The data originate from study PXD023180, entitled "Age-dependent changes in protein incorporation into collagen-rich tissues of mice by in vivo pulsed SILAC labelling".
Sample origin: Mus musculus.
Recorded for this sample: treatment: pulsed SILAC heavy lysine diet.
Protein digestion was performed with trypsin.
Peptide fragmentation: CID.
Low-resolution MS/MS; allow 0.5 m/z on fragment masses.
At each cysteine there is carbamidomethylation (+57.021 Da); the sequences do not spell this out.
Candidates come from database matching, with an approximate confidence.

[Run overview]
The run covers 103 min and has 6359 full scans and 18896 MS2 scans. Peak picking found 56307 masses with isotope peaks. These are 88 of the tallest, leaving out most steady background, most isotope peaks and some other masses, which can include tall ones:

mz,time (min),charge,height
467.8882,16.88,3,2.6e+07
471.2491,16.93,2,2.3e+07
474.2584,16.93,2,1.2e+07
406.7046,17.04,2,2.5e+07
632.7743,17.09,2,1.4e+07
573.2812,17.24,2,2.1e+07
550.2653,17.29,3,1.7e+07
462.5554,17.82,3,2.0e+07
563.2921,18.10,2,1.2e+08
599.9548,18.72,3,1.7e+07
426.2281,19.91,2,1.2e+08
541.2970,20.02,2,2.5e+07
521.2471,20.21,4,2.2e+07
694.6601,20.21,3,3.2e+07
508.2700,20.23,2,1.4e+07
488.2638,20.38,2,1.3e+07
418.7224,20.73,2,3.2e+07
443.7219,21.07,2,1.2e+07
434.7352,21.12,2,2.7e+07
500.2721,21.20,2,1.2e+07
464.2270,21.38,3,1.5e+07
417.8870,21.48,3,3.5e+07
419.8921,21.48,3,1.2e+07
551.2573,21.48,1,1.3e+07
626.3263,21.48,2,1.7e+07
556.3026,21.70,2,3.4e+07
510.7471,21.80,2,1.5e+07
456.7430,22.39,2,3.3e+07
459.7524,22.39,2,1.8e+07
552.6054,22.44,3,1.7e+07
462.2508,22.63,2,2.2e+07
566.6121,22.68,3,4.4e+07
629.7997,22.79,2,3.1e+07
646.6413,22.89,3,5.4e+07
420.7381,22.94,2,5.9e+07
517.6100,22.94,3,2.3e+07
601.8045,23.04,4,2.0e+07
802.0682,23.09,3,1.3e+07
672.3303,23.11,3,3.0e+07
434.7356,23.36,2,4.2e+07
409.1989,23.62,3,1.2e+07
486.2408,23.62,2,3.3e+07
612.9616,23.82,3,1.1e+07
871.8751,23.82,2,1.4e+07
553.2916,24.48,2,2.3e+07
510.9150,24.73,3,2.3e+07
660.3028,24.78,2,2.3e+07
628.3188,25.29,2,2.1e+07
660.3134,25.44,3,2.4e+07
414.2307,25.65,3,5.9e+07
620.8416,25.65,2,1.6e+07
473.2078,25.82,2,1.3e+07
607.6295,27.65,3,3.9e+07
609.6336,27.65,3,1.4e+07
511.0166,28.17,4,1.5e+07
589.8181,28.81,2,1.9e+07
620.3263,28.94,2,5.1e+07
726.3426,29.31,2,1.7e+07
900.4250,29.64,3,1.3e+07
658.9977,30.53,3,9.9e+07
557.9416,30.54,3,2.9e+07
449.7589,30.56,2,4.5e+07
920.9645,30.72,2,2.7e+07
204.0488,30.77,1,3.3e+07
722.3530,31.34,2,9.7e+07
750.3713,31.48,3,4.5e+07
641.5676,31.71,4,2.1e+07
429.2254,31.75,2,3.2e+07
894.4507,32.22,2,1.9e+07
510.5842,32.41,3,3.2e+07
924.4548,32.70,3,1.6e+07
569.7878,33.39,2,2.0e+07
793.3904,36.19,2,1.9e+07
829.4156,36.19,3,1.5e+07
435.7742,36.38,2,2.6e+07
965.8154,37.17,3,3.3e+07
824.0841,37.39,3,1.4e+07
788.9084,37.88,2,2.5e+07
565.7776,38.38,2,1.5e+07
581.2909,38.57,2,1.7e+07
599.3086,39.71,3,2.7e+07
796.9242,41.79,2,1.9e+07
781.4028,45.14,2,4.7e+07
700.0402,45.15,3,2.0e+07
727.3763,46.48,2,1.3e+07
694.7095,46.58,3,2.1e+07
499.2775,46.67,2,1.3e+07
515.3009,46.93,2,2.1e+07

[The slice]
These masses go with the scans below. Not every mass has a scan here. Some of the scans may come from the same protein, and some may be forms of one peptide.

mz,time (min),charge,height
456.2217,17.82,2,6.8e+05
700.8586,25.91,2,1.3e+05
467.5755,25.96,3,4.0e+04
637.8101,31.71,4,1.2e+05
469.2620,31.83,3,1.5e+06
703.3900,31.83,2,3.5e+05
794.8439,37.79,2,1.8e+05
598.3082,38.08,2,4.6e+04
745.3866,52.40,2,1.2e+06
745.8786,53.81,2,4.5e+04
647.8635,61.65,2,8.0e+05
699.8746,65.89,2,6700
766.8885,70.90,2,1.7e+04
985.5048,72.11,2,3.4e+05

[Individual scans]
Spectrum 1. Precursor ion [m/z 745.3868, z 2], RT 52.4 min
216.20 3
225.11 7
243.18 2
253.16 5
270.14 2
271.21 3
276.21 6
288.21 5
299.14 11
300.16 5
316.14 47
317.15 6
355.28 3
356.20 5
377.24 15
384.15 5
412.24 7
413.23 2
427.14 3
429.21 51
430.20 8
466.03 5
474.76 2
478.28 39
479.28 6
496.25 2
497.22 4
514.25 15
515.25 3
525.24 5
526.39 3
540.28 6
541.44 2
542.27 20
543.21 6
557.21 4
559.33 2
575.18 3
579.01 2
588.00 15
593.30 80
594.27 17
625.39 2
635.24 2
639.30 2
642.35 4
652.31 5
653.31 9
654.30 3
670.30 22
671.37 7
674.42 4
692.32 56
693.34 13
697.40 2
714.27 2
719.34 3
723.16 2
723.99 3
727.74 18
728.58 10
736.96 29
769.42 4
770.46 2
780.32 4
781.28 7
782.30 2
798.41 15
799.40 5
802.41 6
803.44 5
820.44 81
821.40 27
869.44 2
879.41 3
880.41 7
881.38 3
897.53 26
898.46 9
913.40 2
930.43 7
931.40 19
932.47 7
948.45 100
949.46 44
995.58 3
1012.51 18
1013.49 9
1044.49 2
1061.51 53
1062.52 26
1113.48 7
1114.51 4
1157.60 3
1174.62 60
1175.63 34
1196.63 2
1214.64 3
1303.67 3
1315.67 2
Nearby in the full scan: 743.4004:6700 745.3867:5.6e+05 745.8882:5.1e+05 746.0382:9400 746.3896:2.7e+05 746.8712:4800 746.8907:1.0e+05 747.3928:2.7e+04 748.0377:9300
Peak identities: 948.45 y8, 820.44 y7, 593.30 y5, 1174.62 y10, 692.32 y6, 1061.51 y9, 429.21 b3, 316.14 b2, 949.46 y8+i, 478.28 y4, 1175.63 y10+i, 821.40 y7+i, 897.53 b7, 1062.52 y9+i, 670.30 b5, 542.27 b4, 931.40 y8-NH3, 1012.51 b8, 594.27 y5+i, 514.25 a4, 588.00 y10^2, 798.41 b6, 377.24 y3, 693.34 y6+i, 299.14 b2-NH3, 1013.49 b8+i, 653.31 b5-NH3, 898.46 b7+i, 430.20 b3+i, 932.47 y8-NH3+i, 880.41 b7-NH3, 671.37 b5+i, 930.43 y8-H2O, 1113.48 b9, 543.21 b4+i, 802.41 y7-H2O, 479.28 y4+i, 276.21 y2, 799.40 b6+i, 288.21 a2, 642.35 a5, 1114.51 b9+i, 674.42 y6-H2O, 780.32 b6-H2O, 654.30 b5-NH3+i, 575.18 y5-H2O, 1157.60 y10-NH3, 879.41 b7-H2O, 1303.67 y11, 1214.64 b10, 995.58 b8-NH3, 881.38 b7-NH3+i, 474.76 y8^2, 1315.67 b11, 1196.63 b10-H2O
Peptide: WELLQQVDTTTR
Assignment confidence: 0.99
Next best: none

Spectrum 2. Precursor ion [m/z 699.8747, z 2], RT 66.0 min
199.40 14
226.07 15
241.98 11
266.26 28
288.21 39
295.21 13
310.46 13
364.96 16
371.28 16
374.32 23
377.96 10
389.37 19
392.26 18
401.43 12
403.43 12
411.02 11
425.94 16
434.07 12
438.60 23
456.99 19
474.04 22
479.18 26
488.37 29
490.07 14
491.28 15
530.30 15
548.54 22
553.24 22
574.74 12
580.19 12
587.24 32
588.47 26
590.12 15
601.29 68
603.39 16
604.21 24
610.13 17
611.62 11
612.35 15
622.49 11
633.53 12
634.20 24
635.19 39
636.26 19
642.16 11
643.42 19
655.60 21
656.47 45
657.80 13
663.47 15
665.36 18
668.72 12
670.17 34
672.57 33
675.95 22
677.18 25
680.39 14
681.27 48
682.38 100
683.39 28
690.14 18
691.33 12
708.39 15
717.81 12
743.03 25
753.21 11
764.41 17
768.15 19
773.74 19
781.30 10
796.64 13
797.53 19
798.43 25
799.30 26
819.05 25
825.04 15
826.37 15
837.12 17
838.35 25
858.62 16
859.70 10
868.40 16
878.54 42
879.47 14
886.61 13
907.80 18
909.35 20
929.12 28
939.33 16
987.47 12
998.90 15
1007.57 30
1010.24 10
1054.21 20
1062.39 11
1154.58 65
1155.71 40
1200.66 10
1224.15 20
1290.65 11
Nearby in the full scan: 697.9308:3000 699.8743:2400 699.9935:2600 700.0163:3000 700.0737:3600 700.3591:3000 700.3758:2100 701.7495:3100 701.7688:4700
Peak identities: 601.29 y5, 1154.58 y9, 878.54 y7, 1155.71 y9+i, 635.19 b5, 288.21 y2, 1007.57 y8, 488.37 y4, 798.43 b6, 636.26 b5+i, 392.26 b3, 764.41 y6, 879.47 y7+i, 401.43 y3, 781.30 b6-NH3
Peptide: PFFENYISILR
Assignment confidence: 0.99
Next best: none

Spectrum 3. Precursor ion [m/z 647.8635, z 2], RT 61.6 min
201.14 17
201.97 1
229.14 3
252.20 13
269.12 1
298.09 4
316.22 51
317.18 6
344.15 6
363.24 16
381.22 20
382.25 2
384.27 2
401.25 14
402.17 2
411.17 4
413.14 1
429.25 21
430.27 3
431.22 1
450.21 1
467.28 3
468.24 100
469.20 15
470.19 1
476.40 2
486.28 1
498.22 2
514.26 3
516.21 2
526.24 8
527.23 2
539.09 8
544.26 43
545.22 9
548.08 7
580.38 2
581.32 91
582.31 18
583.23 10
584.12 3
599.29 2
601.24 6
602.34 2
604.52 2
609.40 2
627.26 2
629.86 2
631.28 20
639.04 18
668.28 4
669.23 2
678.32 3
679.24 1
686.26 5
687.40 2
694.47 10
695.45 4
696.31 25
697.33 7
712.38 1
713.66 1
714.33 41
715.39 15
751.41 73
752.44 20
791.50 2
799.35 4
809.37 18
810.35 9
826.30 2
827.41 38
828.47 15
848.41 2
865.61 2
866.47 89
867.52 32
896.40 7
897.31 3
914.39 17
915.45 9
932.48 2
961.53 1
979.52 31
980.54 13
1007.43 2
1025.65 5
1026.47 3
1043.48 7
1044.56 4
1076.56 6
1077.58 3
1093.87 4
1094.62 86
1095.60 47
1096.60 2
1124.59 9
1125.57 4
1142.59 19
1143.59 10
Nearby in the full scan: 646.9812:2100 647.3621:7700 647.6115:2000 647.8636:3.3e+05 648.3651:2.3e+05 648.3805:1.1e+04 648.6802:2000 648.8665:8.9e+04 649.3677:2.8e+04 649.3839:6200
Peak identities: 468.24 y4, 581.32 y5, 866.47 y8, 1094.62 y10, 751.41 y7, 316.22 b3, 1095.60 y10+i, 544.26 b5, 714.33 b7, 827.41 b8, 867.52 y8+i, 979.52 y9, 696.31 b7-H2O, 429.25 b4, 381.22 y3, 752.44 y7+i, 1142.59 b11, 809.37 b8-H2O, 582.31 y5+i, 639.04 precursor-H2O^2, 914.39 b9, 201.14 b2, 363.24 y3-H2O, 715.39 b7+i, 469.20 y4+i, 828.47 b8+i, 401.25 a4, 980.54 y9+i, 252.20 y2, 1143.59 b11+i, 694.47 y6, 810.35 b8-H2O+i, 915.45 b9+i, 545.22 b5+i, 1124.59 b11-H2O, 526.24 b5-H2O, 697.33 b7-H2O+i, 1043.48 b10, 896.40 b9-H2O, 1076.56 y10-H2O, 601.24 b6, 1125.57 b11-H2O+i, 1044.56 b10+i, 695.45 y6+i, 411.17 b4-H2O, 298.09 b3-H2O, 897.31 b9-H2O+i, 430.27 b4+i, 382.25 y3+i, 848.41 y8-H2O, 602.34 b6+i
Peptide: SLDLDGIISEVK[Label:13C(6)]
Assignment confidence: 0.99
Next best: none

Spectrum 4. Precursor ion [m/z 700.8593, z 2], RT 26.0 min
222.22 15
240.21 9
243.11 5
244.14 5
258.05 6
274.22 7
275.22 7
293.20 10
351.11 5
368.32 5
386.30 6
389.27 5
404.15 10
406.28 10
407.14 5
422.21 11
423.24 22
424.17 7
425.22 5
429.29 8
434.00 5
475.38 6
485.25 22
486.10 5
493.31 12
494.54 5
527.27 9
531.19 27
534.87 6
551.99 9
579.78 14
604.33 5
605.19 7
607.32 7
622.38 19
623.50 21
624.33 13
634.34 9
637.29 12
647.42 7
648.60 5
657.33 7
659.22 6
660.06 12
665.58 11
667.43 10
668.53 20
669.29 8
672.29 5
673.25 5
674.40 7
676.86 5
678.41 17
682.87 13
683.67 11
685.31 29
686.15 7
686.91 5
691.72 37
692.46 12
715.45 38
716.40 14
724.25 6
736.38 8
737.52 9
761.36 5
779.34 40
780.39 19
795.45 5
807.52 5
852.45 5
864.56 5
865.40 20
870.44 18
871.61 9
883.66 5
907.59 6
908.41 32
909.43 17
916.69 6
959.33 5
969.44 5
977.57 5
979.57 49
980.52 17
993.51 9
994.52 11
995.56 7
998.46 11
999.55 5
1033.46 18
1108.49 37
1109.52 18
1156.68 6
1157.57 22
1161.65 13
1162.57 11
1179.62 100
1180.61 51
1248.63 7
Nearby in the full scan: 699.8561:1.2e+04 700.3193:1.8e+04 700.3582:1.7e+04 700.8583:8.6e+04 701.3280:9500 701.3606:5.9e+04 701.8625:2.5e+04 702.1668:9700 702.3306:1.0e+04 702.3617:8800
Peak identities: 1179.62 y10, 1180.61 y10+i, 979.57 y8, 779.34 y6, 691.72 precursor-H2O^2, 1108.49 y9, 908.41 y7, 531.19 y4, 622.38 b6, 780.39 y6+i, 870.44 b8, 1033.46 b9, 1109.52 y9+i, 909.43 y7+i, 980.52 y8+i, 678.41 y5, 222.22 b2, 1161.65 b10, 493.31 b5, 1162.57 b10+i, 422.21 b4, 293.20 b3, 404.15 b4-H2O, 240.21 y2, 871.61 b8+i, 1248.63 b11, 275.22 b3-H2O, 657.33 y11^2, 475.38 b5-H2O, 351.11 y3-NH3, 852.45 b8-H2O, 761.36 y6-H2O, 604.33 b6-H2O, 368.32 y3
Peptide: SK[Label:13C(6)]AEAETFYQSK[Label:13C(6)]
Assignment confidence: 0.99
Next best: none

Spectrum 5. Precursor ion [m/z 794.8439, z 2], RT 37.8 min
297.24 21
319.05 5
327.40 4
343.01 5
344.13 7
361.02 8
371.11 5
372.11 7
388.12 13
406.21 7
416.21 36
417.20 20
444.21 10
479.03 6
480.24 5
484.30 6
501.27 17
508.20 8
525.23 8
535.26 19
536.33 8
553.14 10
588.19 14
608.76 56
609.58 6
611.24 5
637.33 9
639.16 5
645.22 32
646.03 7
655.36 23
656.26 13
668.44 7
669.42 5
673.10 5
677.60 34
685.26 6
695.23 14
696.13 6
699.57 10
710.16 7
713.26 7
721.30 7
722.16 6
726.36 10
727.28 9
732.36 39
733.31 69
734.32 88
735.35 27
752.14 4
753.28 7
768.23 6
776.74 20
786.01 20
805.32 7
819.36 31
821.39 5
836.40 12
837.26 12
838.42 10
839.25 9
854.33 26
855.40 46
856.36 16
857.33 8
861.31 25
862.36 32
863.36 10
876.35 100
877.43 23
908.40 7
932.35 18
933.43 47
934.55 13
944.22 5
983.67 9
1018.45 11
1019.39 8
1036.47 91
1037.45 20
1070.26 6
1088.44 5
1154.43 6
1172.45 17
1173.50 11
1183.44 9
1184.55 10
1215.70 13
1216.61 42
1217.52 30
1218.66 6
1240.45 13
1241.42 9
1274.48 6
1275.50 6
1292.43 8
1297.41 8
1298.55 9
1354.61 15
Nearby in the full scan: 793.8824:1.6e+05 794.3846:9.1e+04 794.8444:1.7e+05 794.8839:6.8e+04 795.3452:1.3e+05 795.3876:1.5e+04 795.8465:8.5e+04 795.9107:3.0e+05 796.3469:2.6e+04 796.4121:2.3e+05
Peak identities: 876.35 y10, 1036.47 y11, 732.36 y8, 677.60 y15^2, 645.22 y7, 819.36 y9, 877.43 y10+i, 297.24 y3, 1037.45 y11+i, 786.01 precursor-H2O^2, 535.26 b6-H2O, 501.27 y5, 1354.61 y15, 588.19 y6, 695.23 b7-H2O, 1240.45 y13, 388.12 b5-H2O, 1018.45 y11-H2O, 444.21 y4, 553.14 b6, 1183.44 y12, 1241.42 y13+i, 536.33 b6-H2O+i, 1292.43 b14, 525.23 a6, 721.30 y16^2, 406.21 b5, 713.26 b7, 753.28 b8-NH3, 646.03 y7+i, 685.26 a7, 696.13 b7-H2O+i, 1274.48 b14-H2O, 484.30 y5-NH3, 1088.44 b12, 944.22 b10
Peptide: FSGGGFCGSSGSGFGSK[Label:13C(6)]
Assignment confidence: 0.99
Next best: none

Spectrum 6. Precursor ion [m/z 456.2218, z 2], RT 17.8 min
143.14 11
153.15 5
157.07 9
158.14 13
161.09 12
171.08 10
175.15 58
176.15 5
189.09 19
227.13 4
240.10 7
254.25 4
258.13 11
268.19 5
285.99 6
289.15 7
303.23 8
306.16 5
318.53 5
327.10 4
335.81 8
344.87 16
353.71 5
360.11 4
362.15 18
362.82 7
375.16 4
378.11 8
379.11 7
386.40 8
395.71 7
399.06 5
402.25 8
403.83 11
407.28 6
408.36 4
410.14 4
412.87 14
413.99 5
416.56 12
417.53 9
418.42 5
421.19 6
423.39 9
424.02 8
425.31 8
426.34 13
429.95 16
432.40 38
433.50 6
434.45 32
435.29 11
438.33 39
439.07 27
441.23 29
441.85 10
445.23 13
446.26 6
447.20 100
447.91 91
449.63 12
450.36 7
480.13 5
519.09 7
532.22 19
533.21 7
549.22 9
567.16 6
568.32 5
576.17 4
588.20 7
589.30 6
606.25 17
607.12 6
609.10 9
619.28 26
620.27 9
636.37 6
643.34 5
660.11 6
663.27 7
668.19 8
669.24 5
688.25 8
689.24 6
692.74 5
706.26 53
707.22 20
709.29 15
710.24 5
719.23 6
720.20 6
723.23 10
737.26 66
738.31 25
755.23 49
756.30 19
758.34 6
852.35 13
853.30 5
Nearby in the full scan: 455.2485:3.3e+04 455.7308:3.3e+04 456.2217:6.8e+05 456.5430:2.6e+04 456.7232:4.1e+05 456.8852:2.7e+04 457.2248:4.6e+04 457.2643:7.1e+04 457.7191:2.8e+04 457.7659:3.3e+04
Peak identities: 447.20 precursor-H2O^2, 737.26 b7, 175.15 y1, 619.28 y5-NH3, 738.31 b7+i, 189.09 b2, 362.15 y6^2, 412.87 y7^2, 158.14 y1-NH3, 445.23 y3-NH3, 161.09 a2, 258.13 b3-H2O, 171.08 b2-H2O, 723.23 y6, 620.27 y5-NH3+i, 549.22 y4, 157.07 y1-H2O, 719.23 b7-H2O, 636.37 y5
Peptide: STSSSMRR
Assignment confidence: 0.55
Next best: RSTSSSMR - 0.30; none of these - 0.15
More than one sequence is compatible with the scan.

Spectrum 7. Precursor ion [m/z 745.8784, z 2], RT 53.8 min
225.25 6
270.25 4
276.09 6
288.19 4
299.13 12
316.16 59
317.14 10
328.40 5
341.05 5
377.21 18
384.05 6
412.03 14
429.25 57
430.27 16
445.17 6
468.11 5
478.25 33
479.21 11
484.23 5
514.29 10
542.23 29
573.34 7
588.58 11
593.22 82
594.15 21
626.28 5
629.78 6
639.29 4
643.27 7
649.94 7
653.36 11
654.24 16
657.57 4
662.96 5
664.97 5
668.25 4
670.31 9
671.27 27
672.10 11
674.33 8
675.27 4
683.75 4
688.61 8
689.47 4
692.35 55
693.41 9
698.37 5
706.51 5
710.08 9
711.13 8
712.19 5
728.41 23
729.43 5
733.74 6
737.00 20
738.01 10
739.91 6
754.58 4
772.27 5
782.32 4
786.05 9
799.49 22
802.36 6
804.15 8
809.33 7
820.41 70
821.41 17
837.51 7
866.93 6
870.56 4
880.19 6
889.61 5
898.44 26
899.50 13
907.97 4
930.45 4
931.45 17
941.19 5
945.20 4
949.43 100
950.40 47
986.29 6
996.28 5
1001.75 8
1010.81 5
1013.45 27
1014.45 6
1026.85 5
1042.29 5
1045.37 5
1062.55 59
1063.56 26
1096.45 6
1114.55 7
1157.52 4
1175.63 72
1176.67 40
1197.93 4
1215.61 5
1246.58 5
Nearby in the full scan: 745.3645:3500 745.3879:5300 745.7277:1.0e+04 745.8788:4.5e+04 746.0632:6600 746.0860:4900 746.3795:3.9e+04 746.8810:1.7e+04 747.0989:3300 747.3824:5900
Relative to scan 1, the neutral mass is about 0.98 Da heavier. Recurring here: scan 1's b3, b4, y2, y3, y4, y5, y6 and y7.
Peak identities: 949.43 y8, 593.22 y5, 1175.63 y10, 820.41 y7, 1062.55 y9, 316.16 b2, 429.25 b3, 692.35 y6, 950.40 y8+i, 1176.67 y10+i, 478.25 y4, 542.23 b4, 671.27 b5, 1013.45 b8, 898.44 b7, 1063.56 y9+i, 799.49 b6, 594.15 y5+i, 737.00 precursor-H2O^2, 377.21 y3, 821.41 y7+i, 931.45 y8-H2O, 430.27 b3+i, 654.24 b5-NH3, 899.50 b7+i, 299.13 b2-NH3, 588.58 y10^2, 653.36 b5-H2O, 672.10 b5+i, 479.21 y4+i, 514.29 a4, 693.41 y6+i, 674.33 y6-H2O, 1114.55 b9, 643.27 a5, 802.36 y7-H2O, 1014.45 b8+i, 1096.45 b9-H2O, 276.09 y2, 1215.61 b10, 288.19 a2, 782.32 b6-NH3, 1157.52 y10-H2O
Peptide: WELLQ[Deamidated]QVDTTTR
Assignment confidence: 0.95
Next best: none

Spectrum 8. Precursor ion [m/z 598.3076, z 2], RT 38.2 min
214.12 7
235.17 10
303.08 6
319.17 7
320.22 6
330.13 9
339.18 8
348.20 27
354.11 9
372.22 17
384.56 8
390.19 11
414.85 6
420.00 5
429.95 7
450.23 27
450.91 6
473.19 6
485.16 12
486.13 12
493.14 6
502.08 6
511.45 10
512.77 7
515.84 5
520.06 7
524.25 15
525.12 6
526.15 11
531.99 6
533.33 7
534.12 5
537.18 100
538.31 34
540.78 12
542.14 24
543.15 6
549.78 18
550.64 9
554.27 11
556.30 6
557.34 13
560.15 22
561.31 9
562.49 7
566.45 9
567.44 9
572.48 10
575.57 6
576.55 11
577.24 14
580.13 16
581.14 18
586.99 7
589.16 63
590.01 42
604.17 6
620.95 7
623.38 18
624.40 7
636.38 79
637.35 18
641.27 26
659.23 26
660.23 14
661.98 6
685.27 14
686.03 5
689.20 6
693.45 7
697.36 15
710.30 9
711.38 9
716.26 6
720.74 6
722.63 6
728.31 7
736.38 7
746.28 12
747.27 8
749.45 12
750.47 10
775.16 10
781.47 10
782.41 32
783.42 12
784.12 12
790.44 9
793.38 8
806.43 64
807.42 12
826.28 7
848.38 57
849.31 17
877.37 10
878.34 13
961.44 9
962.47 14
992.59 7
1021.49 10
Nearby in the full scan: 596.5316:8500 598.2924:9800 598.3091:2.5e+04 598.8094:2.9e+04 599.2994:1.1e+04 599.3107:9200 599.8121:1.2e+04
Peak identities: 537.18 y4, 636.38 y5, 806.43 y7, 589.16 precursor-H2O^2, 538.31 y4+i, 450.23 y3, 641.27 b8-H2O, 659.23 b8, 542.14 b7-H2O, 560.15 b7, 637.35 y5+i, 372.22 b5-H2O, 660.23 b8+i, 749.45 y6, 807.42 y7+i, 746.28 b9, 390.19 b5, 511.45 y10^2, 877.37 y8, 1021.49 y10 or b11, 561.31 b7+i, 728.31 b9-H2O, 214.12 b3-H2O, 319.17 b4, 303.08 y2, 543.15 b7-H2O+i
Peptide: SSGSAGLVSFQR
Assignment confidence: 0.99
Next best: none

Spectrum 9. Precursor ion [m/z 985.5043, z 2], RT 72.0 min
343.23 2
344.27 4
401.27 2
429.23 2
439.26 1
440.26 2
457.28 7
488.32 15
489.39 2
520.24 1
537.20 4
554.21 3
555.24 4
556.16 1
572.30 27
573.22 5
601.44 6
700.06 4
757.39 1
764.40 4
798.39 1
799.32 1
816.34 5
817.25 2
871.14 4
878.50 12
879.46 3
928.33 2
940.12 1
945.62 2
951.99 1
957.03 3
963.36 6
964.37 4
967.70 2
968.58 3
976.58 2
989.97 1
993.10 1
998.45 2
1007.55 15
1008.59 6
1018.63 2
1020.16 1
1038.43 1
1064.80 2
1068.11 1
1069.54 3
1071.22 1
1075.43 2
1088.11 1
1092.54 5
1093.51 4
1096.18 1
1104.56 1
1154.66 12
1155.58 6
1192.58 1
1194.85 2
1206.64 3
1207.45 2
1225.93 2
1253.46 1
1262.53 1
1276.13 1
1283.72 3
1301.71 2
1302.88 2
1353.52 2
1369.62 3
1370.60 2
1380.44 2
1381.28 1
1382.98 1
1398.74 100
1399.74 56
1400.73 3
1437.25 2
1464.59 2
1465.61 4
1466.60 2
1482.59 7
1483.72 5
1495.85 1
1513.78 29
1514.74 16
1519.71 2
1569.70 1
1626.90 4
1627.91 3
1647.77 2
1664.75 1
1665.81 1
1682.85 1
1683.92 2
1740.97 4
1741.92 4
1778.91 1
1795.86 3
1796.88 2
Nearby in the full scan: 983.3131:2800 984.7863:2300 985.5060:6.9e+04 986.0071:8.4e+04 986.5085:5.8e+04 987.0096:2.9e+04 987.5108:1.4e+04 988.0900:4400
Relative to scan 2, this peptide measures about 571.26 Da heavier. The peaks in common include scan 2's y3, y4, y5, y6, y7, y8 and y9. Moved by the same mass: that scan's b3 to 963.36 (b8 here), b5 to 1206.64 (b10 here), b6 to 1369.62 (b11 here).
Peak identities: 1398.74 y11, 1399.74 y11+i, 1513.78 y12, 572.30 b5, 1514.74 y12+i, 488.32 y4, 1007.55 y8, 1154.66 y9, 878.50 y7, 457.28 b4, 1482.59 b12, 1008.59 y8+i, 963.36 b8, 601.44 y5, 1155.58 y9+i, 573.22 b5+i, 1092.54 b9, 1483.72 b12+i, 816.34 b7, 964.37 b8+i, 1626.90 y13, 871.14 y14^2, 555.24 b5-NH3, 1741.92 y14+i, 764.40 y6, 1740.97 y14, 1465.61 b12-NH3, 344.27 b3, 1093.51 b9+i, 700.06 y11^2, 1283.72 y10-H2O, 1627.91 y13+i, 554.21 b5-H2O, 879.46 y7+i, 1206.64 b10, 1795.86 b15, 1369.62 b11, 1302.88 y10+i, 817.25 b7+i, 1301.71 y10, 976.58 precursor-H2O^2, 1466.60 b12-NH3+i, 429.23 a4, 1075.43 b9-NH3, 1796.88 b15+i, 1370.60 b11+i, 489.39 y4+i, 401.27 y3, 1207.45 b10+i, 556.16 b5-NH3+i, 1569.70 b13, 1682.85 b14
Peptide: TQNLDPFFENYISILR
Assignment confidence: 0.99
Next best: none

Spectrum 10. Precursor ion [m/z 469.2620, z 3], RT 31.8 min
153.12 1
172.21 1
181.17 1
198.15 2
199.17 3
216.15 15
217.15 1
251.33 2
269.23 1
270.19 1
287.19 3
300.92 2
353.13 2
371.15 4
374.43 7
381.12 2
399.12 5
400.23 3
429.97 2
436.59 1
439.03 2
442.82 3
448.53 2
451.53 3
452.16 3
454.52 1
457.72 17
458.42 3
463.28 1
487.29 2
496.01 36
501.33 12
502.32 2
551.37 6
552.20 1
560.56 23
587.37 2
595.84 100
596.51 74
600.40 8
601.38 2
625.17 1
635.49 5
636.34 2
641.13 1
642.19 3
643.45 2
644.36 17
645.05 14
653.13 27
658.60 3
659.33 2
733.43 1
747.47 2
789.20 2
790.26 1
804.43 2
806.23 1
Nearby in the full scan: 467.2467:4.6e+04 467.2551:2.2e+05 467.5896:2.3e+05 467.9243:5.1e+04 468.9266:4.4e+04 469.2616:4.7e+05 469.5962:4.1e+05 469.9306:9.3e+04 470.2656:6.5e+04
Peak identities: 595.84 y10^2, 496.01 y8^2, 653.13 y11^2, 560.56 y9^2 or b10^2, 216.15 b2, 501.33 y4, 600.40 y5, 374.43 y6^2, 399.12 b4-NH3, 642.19 b6-NH3, 659.33 b6, 747.47 y6, 251.33 y4^2, 601.38 y5+i, 502.32 y4+i
Peptide: TNAENEFVTIK[Label:13C(6)]K[Label:13C(6)]
Assignment confidence: 0.99
Next best: none

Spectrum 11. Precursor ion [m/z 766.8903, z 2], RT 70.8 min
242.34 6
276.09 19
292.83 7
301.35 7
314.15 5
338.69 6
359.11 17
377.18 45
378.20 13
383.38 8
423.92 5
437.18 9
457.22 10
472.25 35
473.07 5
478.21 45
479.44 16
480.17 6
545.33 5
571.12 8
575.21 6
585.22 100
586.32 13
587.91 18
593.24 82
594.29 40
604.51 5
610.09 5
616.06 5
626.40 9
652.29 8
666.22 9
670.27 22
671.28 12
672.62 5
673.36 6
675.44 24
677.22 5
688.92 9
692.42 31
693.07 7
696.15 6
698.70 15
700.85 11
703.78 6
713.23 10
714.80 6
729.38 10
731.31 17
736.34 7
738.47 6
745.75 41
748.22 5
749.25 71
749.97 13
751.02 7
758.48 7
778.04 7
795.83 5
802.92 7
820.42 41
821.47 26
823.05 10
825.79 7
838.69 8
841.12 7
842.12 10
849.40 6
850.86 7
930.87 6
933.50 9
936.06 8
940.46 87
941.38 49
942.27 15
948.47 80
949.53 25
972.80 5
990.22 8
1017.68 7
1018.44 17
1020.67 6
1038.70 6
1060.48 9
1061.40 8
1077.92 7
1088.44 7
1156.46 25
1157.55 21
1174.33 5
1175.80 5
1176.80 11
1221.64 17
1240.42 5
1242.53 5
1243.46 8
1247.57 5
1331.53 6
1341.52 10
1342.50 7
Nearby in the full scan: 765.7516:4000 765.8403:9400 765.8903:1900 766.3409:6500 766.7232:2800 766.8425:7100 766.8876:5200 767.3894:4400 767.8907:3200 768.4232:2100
Against scan 1, this peptide measures about 43.01 Da heavier. Shared peaks include scan 1's y2, y3, y4, y5, y6, y7, y8 and y10^2. Shifted by that mass: scan 1's b2 to 359.11, b3 to 472.25, b4 to 585.22, b5 to 713.23, b7 to 940.46.
Peak identities: 585.22 b4, 940.46 b7, 593.24 y5, 948.47 y8, 941.38 b7+i, 478.21 y4, 377.18 y3, 820.42 y7, 594.29 y5+i, 472.25 b3, 692.42 y6, 821.47 y7+i, 1156.46 b9, 949.53 y8+i, 276.09 y2, 587.91 y10^2, 359.11 b2, 378.20 y3+i, 586.32 b4+i, 1341.52 b11-NH3, 713.23 b5, 652.29 y11^2, 1342.50 b11-NH3+i, 575.21 y5-H2O, 473.07 b3+i
Peptide: [Carbamyl]-WELLQQVDTTTR
Assignment confidence: 0.90
Next best: none

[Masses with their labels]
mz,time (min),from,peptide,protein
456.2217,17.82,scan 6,STSSSMRR (uncertain),-
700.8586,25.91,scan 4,SK[Label:13C(6)]AEAETFYQSK[Label:13C(6)],Krt1 (or a close relative)
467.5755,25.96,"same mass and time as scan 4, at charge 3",SK[Label:13C(6)]AEAETFYQSK[Label:13C(6)],Krt1 (or a close relative)
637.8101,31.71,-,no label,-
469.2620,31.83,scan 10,TNAENEFVTIK[Label:13C(6)]K[Label:13C(6)],Krt1 (or a close relative)
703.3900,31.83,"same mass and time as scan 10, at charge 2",TNAENEFVTIK[Label:13C(6)]K[Label:13C(6)],Krt1 (or a close relative)
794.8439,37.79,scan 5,FSGGGFCGSSGSGFGSK[Label:13C(6)],Krt1 (or a close relative)
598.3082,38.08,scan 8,SSGSAGLVSFQR,Krt1 (or a close relative)
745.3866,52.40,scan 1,WELLQQVDTTTR,Krt1 (or a close relative)
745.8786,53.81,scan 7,WELLQ[Deamidated]QVDTTTR,Krt1 (or a close relative)
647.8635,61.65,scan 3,SLDLDGIISEVK[Label:13C(6)],Krt1 (or a close relative)
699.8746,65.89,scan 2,PFFENYISILR,Krt1 (or a close relative)
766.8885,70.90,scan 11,[Carbamyl]-WELLQQVDTTTR,Krt1 (or a close relative)
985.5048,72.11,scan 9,TQNLDPFFENYISILR,Krt1 (or a close relative)

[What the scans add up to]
- Scans 1, 2, 3, 4, 5, 7, 8, 9, 10 and 11: 8 peptides of Keratin, type II cytoskeletal 1 (Krt1, P04104). These scans cover residues 21-32, 50-66, 220-247, 286-297, 352-363 and 373-384 of its 637 residues.